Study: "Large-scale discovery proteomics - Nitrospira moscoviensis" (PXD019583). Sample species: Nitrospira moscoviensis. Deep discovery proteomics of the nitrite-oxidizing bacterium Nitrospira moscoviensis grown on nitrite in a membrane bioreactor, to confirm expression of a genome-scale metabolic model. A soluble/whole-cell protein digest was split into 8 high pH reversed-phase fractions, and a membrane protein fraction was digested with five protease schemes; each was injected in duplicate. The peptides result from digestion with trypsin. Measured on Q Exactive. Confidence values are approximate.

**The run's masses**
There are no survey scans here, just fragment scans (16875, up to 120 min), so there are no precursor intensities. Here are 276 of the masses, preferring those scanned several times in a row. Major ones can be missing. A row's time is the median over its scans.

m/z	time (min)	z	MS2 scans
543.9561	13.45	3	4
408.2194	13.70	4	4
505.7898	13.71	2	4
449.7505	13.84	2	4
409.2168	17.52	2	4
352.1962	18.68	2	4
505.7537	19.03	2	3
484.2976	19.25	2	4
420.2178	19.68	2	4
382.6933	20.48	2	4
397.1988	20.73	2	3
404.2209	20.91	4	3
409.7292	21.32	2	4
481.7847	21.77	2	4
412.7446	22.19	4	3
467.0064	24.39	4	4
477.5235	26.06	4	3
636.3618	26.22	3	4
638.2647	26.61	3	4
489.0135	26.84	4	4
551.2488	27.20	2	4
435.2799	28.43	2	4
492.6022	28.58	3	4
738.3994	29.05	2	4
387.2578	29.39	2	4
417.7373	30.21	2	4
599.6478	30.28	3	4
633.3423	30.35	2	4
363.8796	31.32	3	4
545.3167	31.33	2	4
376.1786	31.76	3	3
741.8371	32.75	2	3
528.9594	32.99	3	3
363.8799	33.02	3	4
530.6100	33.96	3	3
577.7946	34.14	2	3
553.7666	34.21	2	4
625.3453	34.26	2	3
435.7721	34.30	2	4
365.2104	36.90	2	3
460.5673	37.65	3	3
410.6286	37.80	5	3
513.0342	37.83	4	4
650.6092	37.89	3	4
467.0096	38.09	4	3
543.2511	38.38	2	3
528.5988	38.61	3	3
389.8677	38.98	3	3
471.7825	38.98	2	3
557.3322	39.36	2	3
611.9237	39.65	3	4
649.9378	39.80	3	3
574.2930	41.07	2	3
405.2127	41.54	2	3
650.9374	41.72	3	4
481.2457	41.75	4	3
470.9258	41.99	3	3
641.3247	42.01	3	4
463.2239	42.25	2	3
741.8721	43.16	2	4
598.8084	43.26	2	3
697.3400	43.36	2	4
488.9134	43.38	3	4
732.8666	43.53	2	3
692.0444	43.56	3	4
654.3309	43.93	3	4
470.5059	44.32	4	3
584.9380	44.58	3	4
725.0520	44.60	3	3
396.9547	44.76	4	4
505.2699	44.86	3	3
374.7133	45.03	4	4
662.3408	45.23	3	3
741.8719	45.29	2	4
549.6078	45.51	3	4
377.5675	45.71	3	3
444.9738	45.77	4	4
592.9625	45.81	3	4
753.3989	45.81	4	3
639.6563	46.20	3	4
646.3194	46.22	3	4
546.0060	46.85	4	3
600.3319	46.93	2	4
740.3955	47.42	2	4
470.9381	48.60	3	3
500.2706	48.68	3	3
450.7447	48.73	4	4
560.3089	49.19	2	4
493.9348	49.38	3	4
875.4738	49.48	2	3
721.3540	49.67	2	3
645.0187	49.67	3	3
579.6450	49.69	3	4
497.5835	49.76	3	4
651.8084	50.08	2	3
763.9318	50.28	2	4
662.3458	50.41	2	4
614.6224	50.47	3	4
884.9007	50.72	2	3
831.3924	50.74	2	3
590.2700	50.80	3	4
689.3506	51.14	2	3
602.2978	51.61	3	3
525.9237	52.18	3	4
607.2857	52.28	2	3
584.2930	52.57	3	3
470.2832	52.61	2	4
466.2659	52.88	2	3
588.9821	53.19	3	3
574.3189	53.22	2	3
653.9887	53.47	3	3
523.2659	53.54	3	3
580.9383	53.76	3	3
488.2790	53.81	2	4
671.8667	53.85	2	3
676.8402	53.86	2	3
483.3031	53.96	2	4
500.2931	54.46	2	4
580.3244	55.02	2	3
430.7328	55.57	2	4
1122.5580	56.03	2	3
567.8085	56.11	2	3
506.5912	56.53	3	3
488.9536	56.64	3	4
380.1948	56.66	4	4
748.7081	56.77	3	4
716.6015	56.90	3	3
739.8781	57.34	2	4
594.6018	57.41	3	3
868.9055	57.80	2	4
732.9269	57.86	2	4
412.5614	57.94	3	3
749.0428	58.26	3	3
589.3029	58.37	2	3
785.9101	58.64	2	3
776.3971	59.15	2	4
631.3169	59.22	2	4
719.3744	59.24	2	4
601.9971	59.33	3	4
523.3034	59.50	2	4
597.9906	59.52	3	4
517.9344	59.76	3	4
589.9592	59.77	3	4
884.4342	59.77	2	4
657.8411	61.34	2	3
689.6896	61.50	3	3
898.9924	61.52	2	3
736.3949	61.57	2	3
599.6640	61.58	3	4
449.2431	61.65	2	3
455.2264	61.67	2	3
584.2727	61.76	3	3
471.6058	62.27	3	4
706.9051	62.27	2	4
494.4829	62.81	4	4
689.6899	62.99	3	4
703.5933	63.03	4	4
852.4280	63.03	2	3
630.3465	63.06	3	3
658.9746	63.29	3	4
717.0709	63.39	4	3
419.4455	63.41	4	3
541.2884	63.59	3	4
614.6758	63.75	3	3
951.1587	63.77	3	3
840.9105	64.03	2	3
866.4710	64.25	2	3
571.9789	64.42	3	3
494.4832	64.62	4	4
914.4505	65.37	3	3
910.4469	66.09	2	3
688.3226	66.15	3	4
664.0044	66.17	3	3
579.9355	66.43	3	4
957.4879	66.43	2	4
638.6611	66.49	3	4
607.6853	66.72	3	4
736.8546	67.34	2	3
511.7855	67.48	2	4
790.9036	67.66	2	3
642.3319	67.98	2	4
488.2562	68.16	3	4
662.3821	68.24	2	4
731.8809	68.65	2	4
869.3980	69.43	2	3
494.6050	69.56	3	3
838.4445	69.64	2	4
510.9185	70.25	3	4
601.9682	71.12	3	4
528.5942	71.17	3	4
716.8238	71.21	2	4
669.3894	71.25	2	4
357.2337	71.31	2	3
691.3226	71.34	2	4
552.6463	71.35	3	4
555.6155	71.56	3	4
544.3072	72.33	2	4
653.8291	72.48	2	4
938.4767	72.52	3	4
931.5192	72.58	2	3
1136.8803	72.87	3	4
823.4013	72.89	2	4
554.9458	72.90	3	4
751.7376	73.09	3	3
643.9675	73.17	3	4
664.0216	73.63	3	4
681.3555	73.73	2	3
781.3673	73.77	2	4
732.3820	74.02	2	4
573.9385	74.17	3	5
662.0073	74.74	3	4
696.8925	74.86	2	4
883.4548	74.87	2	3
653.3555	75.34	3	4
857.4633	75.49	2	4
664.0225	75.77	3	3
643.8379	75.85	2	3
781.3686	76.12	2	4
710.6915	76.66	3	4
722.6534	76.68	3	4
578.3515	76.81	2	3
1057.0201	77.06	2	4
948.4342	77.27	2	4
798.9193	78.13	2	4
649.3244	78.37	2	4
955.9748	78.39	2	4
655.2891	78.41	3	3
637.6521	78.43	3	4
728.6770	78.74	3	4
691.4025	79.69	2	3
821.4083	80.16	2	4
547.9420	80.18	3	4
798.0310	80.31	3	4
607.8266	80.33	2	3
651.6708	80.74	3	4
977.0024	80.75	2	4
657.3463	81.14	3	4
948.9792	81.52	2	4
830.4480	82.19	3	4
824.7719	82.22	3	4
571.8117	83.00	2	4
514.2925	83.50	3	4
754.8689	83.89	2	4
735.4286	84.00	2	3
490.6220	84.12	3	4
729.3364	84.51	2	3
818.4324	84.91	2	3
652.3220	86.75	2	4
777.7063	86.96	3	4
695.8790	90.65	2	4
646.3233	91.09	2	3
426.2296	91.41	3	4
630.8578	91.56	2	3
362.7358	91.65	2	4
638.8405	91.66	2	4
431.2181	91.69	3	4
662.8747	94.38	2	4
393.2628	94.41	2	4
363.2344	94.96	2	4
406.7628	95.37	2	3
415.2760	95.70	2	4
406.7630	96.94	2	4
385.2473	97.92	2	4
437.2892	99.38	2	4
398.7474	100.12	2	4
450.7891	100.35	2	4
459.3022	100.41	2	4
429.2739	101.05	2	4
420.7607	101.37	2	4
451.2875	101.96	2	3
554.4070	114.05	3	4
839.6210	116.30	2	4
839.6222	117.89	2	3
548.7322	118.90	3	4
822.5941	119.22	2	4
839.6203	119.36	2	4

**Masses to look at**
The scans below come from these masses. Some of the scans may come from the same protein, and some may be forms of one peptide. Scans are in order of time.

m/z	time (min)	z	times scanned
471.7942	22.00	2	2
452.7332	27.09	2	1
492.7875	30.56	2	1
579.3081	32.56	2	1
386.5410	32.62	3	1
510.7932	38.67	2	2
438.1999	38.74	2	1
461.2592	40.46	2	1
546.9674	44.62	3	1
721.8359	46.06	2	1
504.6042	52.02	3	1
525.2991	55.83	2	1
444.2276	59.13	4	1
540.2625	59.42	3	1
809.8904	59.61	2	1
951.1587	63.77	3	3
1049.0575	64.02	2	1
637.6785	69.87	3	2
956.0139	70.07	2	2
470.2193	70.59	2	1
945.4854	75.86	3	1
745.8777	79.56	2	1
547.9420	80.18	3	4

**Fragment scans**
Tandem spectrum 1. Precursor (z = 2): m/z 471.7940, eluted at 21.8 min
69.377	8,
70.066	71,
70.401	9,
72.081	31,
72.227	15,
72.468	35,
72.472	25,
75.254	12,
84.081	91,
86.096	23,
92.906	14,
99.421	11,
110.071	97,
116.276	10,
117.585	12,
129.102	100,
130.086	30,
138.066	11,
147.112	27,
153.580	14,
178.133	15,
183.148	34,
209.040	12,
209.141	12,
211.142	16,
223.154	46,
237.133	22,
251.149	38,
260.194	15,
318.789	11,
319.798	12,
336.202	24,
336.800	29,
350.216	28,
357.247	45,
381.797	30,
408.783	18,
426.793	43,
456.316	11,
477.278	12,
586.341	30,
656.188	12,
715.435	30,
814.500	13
Peaks accounted for: y1 +K 147.112; y2 +L 260.194; y3 +P 357.247; y4 +V 456.316; b2 +HL 251.149; b3 +V 350.216; b5 +HV 586.341; y1-H2O 129.102; y1-NH3 130.086; a2 223.154; int. PL-CO 183.148; int. PL 211.142; int. VH 237.133; int. VHV 336.202; imm P 70.066; imm V 72.081; imm K-NH3 84.081; imm L/I 86.096; imm H 110.071
First choice: HLVHVPLK (secure)

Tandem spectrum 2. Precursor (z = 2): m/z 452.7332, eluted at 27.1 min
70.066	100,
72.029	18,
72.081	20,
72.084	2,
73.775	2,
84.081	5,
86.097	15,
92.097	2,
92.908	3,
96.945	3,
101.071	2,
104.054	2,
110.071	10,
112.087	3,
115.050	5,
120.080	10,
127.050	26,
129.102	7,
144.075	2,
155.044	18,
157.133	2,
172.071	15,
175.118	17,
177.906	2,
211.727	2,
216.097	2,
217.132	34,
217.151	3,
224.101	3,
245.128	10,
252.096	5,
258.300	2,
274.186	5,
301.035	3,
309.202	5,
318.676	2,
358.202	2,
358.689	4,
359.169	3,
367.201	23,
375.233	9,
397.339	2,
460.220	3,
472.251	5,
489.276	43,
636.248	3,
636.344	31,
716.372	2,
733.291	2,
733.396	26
Peaks accounted for: y1 +R 175.118; y2 +V 274.186; y3 +T 375.233; y4 +N 489.276; y5 +F 636.344; y5++ 318.676; y6 +P 733.396; y6++ 367.201; b2 +GN 172.071; y4-NH3 472.251; y6-NH3 716.372; y6-NH3++ 358.689; b2-NH3 155.044; b3-NH3 252.096; a2 144.075; int. NT 216.097; int. PF-CO 217.132; int. PF 245.128; int. NPF 359.169; int. PFNT 460.220; imm P 70.066; imm V 72.081; imm R-NH3 112.087; imm F 120.080
First choice: GNPFNTVR (secure)

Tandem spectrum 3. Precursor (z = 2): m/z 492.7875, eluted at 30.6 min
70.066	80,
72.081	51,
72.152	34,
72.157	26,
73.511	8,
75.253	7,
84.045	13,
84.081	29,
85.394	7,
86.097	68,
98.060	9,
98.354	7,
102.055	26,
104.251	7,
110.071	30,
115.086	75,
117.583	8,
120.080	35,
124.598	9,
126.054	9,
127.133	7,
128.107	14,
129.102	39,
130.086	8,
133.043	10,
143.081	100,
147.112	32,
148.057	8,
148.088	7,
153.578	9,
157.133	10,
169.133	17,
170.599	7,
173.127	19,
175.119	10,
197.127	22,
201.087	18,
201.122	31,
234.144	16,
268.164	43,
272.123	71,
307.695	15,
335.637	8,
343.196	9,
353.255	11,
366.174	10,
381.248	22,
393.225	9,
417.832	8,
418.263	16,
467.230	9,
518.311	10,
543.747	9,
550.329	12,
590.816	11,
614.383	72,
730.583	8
Peaks accounted for: y1 +K 147.112; y2 +S 234.144; y4 +AI 418.263; y6 +PV 614.383; y6++ 307.695; b2 +AA 143.081; b3 +E 272.123; y1-H2O 129.102; y1-NH3 130.086; a2 115.086; int. VP-CO 169.133; int. IS-CO 173.127; int. VP 197.127; int. AE 201.087; int. IS 201.122; int. PVA 268.164; int. PVAI 381.248; imm P 70.066; imm V 72.081; imm E-H2O 84.045; imm K-NH3 84.081; imm L/I 86.097; imm E 102.055
First choice: AAEVPVAISK (secure)

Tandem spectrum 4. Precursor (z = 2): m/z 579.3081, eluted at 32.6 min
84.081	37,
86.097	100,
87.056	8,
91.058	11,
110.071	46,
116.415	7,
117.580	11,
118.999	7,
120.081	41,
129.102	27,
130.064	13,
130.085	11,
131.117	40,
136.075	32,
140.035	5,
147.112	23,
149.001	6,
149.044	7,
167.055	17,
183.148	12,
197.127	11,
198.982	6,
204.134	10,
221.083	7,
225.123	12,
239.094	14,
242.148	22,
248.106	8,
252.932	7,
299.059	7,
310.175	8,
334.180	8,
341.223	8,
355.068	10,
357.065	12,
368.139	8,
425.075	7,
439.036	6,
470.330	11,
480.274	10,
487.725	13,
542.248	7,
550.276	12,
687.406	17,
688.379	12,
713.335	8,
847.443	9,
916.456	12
Peaks accounted for: y1 +K 147.112; y2 +G 204.134; y4 +LY 480.274; y6 +HA 688.379; y8 +PM 916.456; b2 +LQ 242.148; y1-H2O 129.102; y1-NH3 130.085; b2-NH3 225.123; int. PMHAL 550.276; int. PMHALY 713.335; imm K-NH3 84.081; imm L/I 86.097; imm H 110.071; imm Y 136.075
First choice: LQPMHALYGK (secure)

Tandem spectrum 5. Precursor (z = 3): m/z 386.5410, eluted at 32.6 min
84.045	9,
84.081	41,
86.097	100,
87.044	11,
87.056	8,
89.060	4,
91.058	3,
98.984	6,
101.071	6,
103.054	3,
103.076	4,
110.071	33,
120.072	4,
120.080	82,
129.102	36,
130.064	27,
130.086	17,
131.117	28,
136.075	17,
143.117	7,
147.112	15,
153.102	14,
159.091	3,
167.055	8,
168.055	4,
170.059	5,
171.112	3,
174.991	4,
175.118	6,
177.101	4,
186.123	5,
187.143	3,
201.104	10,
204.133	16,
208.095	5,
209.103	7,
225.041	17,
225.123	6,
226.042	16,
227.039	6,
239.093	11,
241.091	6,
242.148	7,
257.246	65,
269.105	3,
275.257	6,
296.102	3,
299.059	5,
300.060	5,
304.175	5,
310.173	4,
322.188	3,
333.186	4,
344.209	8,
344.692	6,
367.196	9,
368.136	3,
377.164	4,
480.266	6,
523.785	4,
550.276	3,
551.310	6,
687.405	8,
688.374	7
Same neutral mass as scan 4, at another charge and at about the same time. Recurring here: that scan's b2, y1, y2 and y6.
Peaks accounted for: y1 +K 147.112; y2 +G 204.133; y3 +Y 367.196; y5 +AL 551.310; y6 +H 688.374; y6++ 344.692; b2 +LQ 242.148; y1-H2O 129.102; y1-NH3 130.086; y2-H2O 186.123; b2-NH3 225.123; int. HAL 322.188; int. PMHAL 550.276; imm Q-NH3 84.045; imm K-NH3 84.081; imm L/I 86.097; imm Q 101.071; imm H 110.071; imm Y 136.075
First choice: LQPMHALYGK (secure)

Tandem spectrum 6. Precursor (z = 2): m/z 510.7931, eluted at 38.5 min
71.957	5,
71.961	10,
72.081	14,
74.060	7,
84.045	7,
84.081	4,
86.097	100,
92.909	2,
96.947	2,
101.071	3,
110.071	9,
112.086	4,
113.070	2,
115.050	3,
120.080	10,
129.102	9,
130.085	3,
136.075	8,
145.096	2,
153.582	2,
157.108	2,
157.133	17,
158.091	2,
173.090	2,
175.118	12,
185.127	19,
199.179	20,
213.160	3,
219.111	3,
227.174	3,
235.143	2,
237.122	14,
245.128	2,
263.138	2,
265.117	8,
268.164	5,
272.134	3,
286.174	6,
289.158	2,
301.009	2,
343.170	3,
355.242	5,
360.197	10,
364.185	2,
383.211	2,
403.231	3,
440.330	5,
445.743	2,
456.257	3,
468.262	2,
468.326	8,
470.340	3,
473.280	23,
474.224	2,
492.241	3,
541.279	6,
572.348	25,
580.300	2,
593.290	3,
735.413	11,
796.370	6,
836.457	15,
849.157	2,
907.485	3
Peaks accounted for: y1 +R 175.118; y2 +N 289.158; y3 +A 360.197; y4 +L 473.280; y5 +V 572.348; y6 +Y 735.413; y7 +T 836.457; y8 +A 907.485; b2 +LA 185.127; b3 +T 286.174; y1-H2O 157.108; y1-NH3 158.091; y2-NH3 272.134; y3-NH3 343.170; y4-NH3 456.257; b3-H2O 268.164; a2 157.133; int. AT-CO 145.096; int. AT 173.090; int. VL 213.160; int. YV-CO 235.143; int. TY-CO 237.122; int. YV 263.138; int. TY 265.117; int. TYV 364.185; imm V 72.081; imm T 74.060; imm L/I 86.097; imm R-NH3 112.086; imm Y 136.075
First choice: LATYVLANR (secure)

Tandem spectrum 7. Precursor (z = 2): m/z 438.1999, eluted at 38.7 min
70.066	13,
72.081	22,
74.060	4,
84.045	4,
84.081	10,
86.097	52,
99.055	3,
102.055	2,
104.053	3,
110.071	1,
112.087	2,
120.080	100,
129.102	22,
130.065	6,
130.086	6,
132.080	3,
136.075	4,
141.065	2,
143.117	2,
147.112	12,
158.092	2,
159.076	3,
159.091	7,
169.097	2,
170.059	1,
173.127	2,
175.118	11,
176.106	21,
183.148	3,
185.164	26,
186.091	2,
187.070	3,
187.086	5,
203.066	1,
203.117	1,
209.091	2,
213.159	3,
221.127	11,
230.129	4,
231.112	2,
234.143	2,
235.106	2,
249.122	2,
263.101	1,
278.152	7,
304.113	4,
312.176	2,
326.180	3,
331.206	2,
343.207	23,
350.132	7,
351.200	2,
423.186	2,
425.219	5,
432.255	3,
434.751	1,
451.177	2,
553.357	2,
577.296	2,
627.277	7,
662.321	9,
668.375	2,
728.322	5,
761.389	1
Peaks accounted for: y1 +K 147.112; y2 +M 278.152; y3 +F 425.219; y5 +SD 627.277; y6 +T 728.322; b2 +FT 249.122; b4 +SD 451.177; y1-H2O 129.102; y1-NH3 130.086; b2-H2O 231.112; a2 221.127; a4 423.186; int. TSD 304.113; int. SDF 350.132; imm T 74.060; imm K-NH3 84.081; imm M 104.053; imm F 120.080
First choice: FTSDFMK (secure)

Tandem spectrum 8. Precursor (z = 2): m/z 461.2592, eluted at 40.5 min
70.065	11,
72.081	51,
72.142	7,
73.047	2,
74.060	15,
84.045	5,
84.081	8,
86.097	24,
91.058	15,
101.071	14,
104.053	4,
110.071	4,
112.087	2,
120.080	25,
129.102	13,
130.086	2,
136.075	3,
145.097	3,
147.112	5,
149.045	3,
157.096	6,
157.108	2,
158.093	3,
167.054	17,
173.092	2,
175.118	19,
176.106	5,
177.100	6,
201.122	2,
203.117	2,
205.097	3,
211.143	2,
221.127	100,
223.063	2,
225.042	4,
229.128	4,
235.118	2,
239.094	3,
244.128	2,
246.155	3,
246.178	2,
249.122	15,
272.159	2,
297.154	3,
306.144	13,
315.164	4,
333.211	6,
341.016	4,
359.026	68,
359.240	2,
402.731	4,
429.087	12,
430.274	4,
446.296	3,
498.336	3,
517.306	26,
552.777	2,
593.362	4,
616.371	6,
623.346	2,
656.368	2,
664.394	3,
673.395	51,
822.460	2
Peaks accounted for: y1 +R 175.118; y2 +A 246.155; y3 +I 359.240; y4 +A 430.274; y5 +S 517.306; y6 +V 616.371; y7 +G 673.395; b2 +TF 249.122; b3 +G 306.144; y1-H2O 157.108; y1-NH3 158.093; y2-NH3 229.128; y7-NH3 656.368; a1 74.060; a2 221.127; int. GV-CO 129.102; int. GV 157.096; int. FG-CO 177.100; int. FG 205.097; int. GVS 244.128; int. SAI 272.159; int. GVSA 315.164; imm V 72.081; imm L/I 86.097; imm R-NH3 112.087; imm F 120.080
First choice: TFGVSAIAR (secure)

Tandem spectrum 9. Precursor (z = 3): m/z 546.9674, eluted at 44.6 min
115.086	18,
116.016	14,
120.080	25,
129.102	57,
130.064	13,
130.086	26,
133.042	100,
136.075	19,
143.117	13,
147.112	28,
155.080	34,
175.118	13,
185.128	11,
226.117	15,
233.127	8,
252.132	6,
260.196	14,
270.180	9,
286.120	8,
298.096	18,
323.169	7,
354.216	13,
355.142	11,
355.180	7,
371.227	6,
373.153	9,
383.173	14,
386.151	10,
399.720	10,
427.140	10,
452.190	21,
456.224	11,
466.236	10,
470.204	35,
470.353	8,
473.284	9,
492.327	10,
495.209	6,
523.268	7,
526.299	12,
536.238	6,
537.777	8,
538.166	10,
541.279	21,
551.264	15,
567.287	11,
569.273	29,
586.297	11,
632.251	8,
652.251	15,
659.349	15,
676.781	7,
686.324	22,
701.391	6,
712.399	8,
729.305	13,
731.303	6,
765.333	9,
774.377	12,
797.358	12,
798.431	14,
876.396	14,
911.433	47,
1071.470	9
Peaks accounted for: y1 +R 175.118; y4 +LNA 473.284; y6 +GE 659.349; y7 +D 774.377; b4 492.327; imm Y 136.075
First choice: KLLHPYLDGELNAR (probable)

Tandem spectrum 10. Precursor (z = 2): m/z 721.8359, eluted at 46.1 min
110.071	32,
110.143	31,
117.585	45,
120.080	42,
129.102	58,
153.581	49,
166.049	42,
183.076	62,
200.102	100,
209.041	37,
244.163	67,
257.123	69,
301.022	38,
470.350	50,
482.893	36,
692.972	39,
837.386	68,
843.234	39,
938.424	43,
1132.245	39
Peaks accounted for: y2 +PK 244.163; y8 837.386; y9 +T 938.424; b2 +AQ 200.102; b3 +G 257.123; y1-H2O 129.102; b2-NH3 183.076; imm F 120.080
First choice: AQGFTTGFAC(cam)ASPK (probable)

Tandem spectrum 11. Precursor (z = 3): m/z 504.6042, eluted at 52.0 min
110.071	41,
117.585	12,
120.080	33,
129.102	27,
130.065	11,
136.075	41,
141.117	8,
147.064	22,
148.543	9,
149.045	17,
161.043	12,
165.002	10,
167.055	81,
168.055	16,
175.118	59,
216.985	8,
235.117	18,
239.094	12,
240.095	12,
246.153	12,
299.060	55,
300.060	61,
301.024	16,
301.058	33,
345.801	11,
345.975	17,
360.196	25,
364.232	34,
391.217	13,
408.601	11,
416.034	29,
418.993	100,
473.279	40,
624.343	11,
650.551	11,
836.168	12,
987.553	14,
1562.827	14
Peaks accounted for: y1 +R 175.118; y2 +A 246.153; y3 +N 360.196; y4 +L 473.279; b3 +LLH 364.232; b5 +PY 624.343; imm H 110.071; imm Y 136.075
First choice: LLHPYLDGELNAR via the M+1 peak (secure)

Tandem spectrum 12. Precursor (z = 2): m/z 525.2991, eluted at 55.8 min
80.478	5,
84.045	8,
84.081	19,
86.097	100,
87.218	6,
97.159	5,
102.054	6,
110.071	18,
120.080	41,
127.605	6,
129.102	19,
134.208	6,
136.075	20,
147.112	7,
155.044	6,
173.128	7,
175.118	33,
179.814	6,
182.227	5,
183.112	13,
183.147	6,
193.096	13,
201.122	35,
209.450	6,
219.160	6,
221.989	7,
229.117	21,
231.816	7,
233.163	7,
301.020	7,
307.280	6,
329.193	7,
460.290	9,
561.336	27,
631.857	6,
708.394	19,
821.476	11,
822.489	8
Peaks accounted for: y1 +R 175.118; y4 +VVS 460.290; y5 +T 561.336; y6 +F 708.394; y7 +L 821.476; b2 +EV 229.117; a1 102.054; a2 201.122; imm E-H2O 84.045; imm L/I 86.097; imm F 120.080
First choice: EVLFTVVSR (secure)

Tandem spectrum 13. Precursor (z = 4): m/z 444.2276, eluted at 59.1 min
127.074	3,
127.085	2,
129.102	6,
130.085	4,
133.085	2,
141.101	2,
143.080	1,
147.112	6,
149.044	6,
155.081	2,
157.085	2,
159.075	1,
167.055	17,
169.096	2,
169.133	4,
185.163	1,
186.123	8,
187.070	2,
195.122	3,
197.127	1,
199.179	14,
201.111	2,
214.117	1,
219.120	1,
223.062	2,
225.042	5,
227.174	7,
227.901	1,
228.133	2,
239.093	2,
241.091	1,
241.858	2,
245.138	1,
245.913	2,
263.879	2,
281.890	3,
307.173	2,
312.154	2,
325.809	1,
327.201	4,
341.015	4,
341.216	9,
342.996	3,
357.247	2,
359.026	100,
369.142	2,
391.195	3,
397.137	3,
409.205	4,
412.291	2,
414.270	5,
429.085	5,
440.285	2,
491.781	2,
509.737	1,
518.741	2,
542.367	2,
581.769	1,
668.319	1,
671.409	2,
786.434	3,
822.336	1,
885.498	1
Peaks accounted for: -
First choice: not identified

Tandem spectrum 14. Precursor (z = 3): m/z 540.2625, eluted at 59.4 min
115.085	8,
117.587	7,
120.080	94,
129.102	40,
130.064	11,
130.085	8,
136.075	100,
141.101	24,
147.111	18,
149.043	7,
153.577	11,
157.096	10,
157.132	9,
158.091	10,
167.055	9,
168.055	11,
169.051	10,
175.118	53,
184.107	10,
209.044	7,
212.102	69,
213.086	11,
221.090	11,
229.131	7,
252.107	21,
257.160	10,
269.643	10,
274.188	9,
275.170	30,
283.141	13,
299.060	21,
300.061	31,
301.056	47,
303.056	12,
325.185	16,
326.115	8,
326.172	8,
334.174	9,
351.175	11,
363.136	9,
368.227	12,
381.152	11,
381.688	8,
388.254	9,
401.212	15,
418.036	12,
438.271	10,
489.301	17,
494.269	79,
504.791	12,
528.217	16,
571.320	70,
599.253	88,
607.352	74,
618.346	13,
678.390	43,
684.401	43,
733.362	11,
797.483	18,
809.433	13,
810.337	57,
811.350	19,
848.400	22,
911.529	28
Peaks accounted for: y1 +R 175.118; y2 +V 274.188; y4 +GY 494.269; y5 +L 607.352; y6 +A 678.390; y7 +M 809.433; b2 +HN 252.107; b3 +E 381.152; b4 +F 528.217; b5 +A 599.253; y1-NH3 158.091; y2-NH3 257.160; b3-H2O 363.136; int. PN-CO 184.107; int. PN 212.102; int. GY 221.090; int. APN 283.141; int. LGY 334.174; imm F 120.080; imm Y 136.075
First choice: HNEFAPNMALGYVR (secure)
Probable co-eluting peptide: MKGFFYDDETLGAK [z=3] - y1 147.111; y3 275.170; y4 388.254; y5 489.301; y6 618.346; y8 848.400

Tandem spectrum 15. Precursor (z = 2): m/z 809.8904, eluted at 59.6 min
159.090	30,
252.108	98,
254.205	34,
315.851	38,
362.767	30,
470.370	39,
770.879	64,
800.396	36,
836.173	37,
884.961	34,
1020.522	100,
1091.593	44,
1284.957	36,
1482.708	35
Peaks accounted for: y9 1020.522; b2 +HN 252.108
First choice: HNEFAPNMALGYVR (uncertain)

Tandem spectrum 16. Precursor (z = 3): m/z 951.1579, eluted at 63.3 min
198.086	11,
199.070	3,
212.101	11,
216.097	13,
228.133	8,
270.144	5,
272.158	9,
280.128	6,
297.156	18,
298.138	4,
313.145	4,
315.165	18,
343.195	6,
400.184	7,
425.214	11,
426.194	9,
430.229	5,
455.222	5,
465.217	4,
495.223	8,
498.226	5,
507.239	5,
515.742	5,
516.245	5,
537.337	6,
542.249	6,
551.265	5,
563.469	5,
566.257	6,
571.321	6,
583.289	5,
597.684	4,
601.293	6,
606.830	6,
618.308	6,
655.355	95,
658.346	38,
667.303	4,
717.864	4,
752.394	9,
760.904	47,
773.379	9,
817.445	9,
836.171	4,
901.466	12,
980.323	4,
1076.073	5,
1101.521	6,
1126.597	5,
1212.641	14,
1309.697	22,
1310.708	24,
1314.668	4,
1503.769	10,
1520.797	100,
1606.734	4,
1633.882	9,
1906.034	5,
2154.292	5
Peaks accounted for: y5 571.321; y6 +S 658.346; y7 +D 773.379; y8 +K 901.466; y11 +PTI 1212.641; y11++ 606.830; y12 +P 1309.697; y12++ 655.355; y14 +PN 1520.797; y14++ 760.904; y15 +I 1633.882; y15++ 817.445; b2 +QS 216.097; b3 +V 315.165; b6 +QSA 601.293; y14-NH3 1503.769; y14-NH3++ 752.394; b2-H2O 198.086; b2-NH3 199.070; b3-H2O 297.156; b3-NH3 298.138; b4-H2O 425.214; b4-NH3 426.194; b6-H2O 583.289; b12-H2O 1101.521; int. PN 212.101; int. VQ 228.133; int. TAV 272.158; int. ATAV 343.195; int. PPTIK 537.337; y12 13C 1310.708
First choice: QSVQSATSSATAVIPNPPTIKDSPAVER (probable)

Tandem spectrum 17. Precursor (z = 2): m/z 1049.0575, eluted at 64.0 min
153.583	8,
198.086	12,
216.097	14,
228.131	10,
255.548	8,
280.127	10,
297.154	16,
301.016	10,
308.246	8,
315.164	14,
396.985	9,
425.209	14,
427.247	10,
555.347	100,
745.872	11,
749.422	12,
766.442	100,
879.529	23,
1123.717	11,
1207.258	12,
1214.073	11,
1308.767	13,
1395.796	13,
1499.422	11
Compared with scan 16, the neutral mass is about 754.35 Da lighter. Shared peaks include scan 16's b2 and b3. Shifted by that mass: that scan's y12 to 555.347 (y5 here), y14 to 766.442 (y7 here), y15 to 879.529 (y8 here).
Peaks accounted for: y5 555.347; y7 +PN 766.442; y8 +I 879.529; y13 1308.767; y14 +S 1395.796; b2 +QS 216.097; b3 +V 315.164; y7-NH3 749.422; b2-H2O 198.086; b3-H2O 297.154; b4-H2O 425.209; int. VQ 228.131
First choice: QSVQSATSSATAVIPNPPTIK (probable)

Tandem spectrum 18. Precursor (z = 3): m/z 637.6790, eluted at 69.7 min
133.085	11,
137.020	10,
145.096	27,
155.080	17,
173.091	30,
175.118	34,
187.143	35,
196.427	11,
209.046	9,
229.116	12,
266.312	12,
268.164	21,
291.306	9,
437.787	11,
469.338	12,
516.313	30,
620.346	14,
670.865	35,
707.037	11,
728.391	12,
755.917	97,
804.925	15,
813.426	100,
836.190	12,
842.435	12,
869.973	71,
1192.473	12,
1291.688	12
Peaks accounted for: y1 +R 175.118; y4 +EVL 516.313; y6 +PD 728.391; y7 +N 842.435; y10++ +QLR 620.346; y11++ +T 670.865; y13++ +GL 755.917; y14++ +D 813.426; y15++ +L 869.973; b2 +AT 173.091; y14-NH3++ 804.925; b2-H2O 155.080; b3-H2O 268.164; a2 145.096; int. LD 229.116
First choice: ATLDGLTQLRNPDEVLR (secure)

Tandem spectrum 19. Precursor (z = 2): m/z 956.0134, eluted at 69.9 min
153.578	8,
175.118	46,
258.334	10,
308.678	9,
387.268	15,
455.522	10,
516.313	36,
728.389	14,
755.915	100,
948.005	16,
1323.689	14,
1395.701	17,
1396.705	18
The same neutral mass as scan 18, in a different charge state and at about the same time. Recurring here: scan 18's y1, y4, y6 and y13++.
Peaks accounted for: y1 +R 175.118; y3 +VL 387.268; y4 +E 516.313; y6 +PD 728.389; y13++ 755.915; b13 1395.701; y11-NH3 1323.689; b13 13C 1396.705
First choice: ATLDGLTQLRNPDEVLR (probable)

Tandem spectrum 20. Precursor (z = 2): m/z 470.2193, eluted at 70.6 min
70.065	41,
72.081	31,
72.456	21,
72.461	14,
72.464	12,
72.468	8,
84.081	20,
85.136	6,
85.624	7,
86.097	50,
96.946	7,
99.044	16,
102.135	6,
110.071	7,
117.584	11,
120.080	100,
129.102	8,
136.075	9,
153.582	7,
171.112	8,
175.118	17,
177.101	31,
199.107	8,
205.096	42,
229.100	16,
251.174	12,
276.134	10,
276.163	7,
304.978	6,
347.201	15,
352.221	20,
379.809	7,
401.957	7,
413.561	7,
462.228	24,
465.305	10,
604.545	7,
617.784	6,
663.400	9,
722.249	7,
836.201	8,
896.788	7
Peaks accounted for: y1 +R 175.118; y2 +T 276.163; y3 +A 347.201; y4 +D 462.228; imm L/I 86.097; imm F 120.080
First choice: C(cam)LGFDATR (secure)

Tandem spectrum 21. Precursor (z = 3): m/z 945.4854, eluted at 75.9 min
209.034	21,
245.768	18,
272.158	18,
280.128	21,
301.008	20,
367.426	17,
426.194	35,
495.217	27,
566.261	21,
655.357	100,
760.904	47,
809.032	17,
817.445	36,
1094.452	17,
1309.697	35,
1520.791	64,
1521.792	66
Relative to scan 16, this peptide measures about 17.02 Da lighter. Shared peaks include that scan's y12, y12++, y14, y14++ and y15++.
Peaks accounted for: y12 1309.697; y12++ 655.357; y14 +PN 1520.791; y14++ 760.904; y15++ +I 817.445; b4 426.194; b3-H2O 280.128; b5-H2O 495.217; b6-H2O 566.261; int. TAV 272.158; y14 13C 1521.792
First choice: (pyro)-QSVQSATSSATAVIPNPPTIKDSPAVER (uncertain)

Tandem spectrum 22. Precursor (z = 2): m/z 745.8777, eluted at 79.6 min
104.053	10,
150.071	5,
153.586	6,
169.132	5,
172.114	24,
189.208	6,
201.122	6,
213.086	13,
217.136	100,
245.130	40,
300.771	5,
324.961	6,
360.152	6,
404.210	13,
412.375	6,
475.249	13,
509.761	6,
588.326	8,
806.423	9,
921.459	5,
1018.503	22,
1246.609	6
Peaks accounted for: y4 404.210; y5 +A 475.249; y6 +L 588.326; y8 +FA 806.423; y9 +D 921.459; y10 +P 1018.503; y10++ 509.761; y12 +ID 1246.609; b2 +MI 245.130; a2 217.136; int. DP 213.086; int. PDF 360.152; imm M 104.053
First choice: MIIDPDFALAGAEK (probable)

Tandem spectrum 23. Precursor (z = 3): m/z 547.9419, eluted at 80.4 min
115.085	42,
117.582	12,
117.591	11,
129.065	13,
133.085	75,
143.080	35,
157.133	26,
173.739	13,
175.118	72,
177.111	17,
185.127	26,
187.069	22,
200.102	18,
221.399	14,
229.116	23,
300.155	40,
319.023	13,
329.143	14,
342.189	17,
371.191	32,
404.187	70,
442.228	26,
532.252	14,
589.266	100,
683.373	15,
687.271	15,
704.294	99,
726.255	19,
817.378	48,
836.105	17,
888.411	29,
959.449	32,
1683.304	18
Peaks accounted for: y1 +R 175.118; y4 +GGD 404.187; y6 +GQ 589.266; y7 +D 704.294; y8 +L 817.378; y9 +A 888.411; y10 +A 959.449; b2 +AA 143.080; b4 +LD 371.191; b5 +A 442.228; b7 +LQ 683.373; y7-NH3 687.271; a2 115.085; int. AL-CO 157.133; int. AL 185.127; int. DA 187.069; int. QA 200.102; int. LD 229.116; int. ALD 300.155
First choice: AALDALQAALDGQGGDR (secure)

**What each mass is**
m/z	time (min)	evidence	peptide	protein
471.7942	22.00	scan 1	HLVHVPLK	rpsE
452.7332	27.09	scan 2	GNPFNTVR	rpsE
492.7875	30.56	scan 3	AAEVPVAISK	rpsE
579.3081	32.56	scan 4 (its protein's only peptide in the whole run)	LQPMHALYGK	mobA (rests on one peptide)
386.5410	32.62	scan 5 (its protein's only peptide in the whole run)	LQPMHALYGK	mobA (rests on one peptide)
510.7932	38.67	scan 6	LATYVLANR	Uncharacterized protein (A0A0K2GB22)
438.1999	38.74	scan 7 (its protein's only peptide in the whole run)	FTSDFMK	SpoVT-AbrB domain-containing protein (A0A0K2GA82) (rests on one peptide)
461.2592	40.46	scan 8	TFGVSAIAR	Uncharacterized protein (A0A0K2GB22)
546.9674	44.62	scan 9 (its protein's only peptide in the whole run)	KLLHPYLDGELNAR	Putative zinc-finger domain-containing protein (A0A0K2GF19) (rests on one peptide)
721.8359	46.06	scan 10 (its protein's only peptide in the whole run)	AQGFTTGFAC(cam)ASPK	Glycosyltransferase 2-like domain-containing protein (A0A0K2GG15) (rests on one peptide)
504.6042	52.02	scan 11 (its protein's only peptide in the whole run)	LLHPYLDGELNAR via the M+1 peak	Putative zinc-finger domain-containing protein (A0A0K2GF19) (rests on one peptide)
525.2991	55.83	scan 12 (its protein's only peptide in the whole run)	EVLFTVVSR	MFS transporter (A0A0K2GB70) (rests on one peptide)
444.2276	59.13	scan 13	not assigned	-
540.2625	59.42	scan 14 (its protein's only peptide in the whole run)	HNEFAPNMALGYVR	Porin (A0A0K2GJ45) (rests on one peptide)
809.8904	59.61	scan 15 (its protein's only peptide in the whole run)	HNEFAPNMALGYVR (uncertain)	Porin (A0A0K2GJ45), if the peptide is right (rests on one peptide)
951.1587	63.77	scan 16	QSVQSATSSATAVIPNPPTIKDSPAVER	Uncharacterized protein (A0A0K2GHC7)
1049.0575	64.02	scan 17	QSVQSATSSATAVIPNPPTIK	Uncharacterized protein (A0A0K2GHC7)
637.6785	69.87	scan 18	ATLDGLTQLRNPDEVLR	rpsE
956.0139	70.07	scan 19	ATLDGLTQLRNPDEVLR	rpsE
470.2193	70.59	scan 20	C(cam)LGFDATR	Uncharacterized protein (A0A0K2GB22)
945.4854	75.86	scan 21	(pyro)-QSVQSATSSATAVIPNPPTIKDSPAVER (uncertain)	Uncharacterized protein (A0A0K2GHC7), if the peptide is right
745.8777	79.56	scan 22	MIIDPDFALAGAEK	Uncharacterized protein (A0A0K2GB22)
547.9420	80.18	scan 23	AALDALQAALDGQGGDR	Uncharacterized protein (A0A0K2GHC7)

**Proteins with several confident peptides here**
- Scans 1, 2, 3, 18 and 19: 4 peptides of Small ribosomal subunit protein uS5 (rpsE, A0A0K2G9K2). These scans cover residues 52-61, 69-76 and 130-154 of its 169 residues.
- Scans 6, 8, 20 and 22: 4 peptides of Uncharacterized protein (NITMOv2_1725, A0A0K2GB22). These scans cover residues 1-14, 117-125, 598-605 and 651-659 of its 851 residues.
- Scans 9 and 11: 2 peptides of Putative zinc-finger domain-containing protein (NITMOv2_3034, A0A0K2GF19). These scans cover residues 3-16 of its 265 residues.
- Scans 16, 17 and 23: 3 peptides of Uncharacterized protein (NITMOv2_3625, A0A0K2GHC7). These scans cover residues 19-46 and 84-100 of its 337 residues. Scan 21 may belong here too.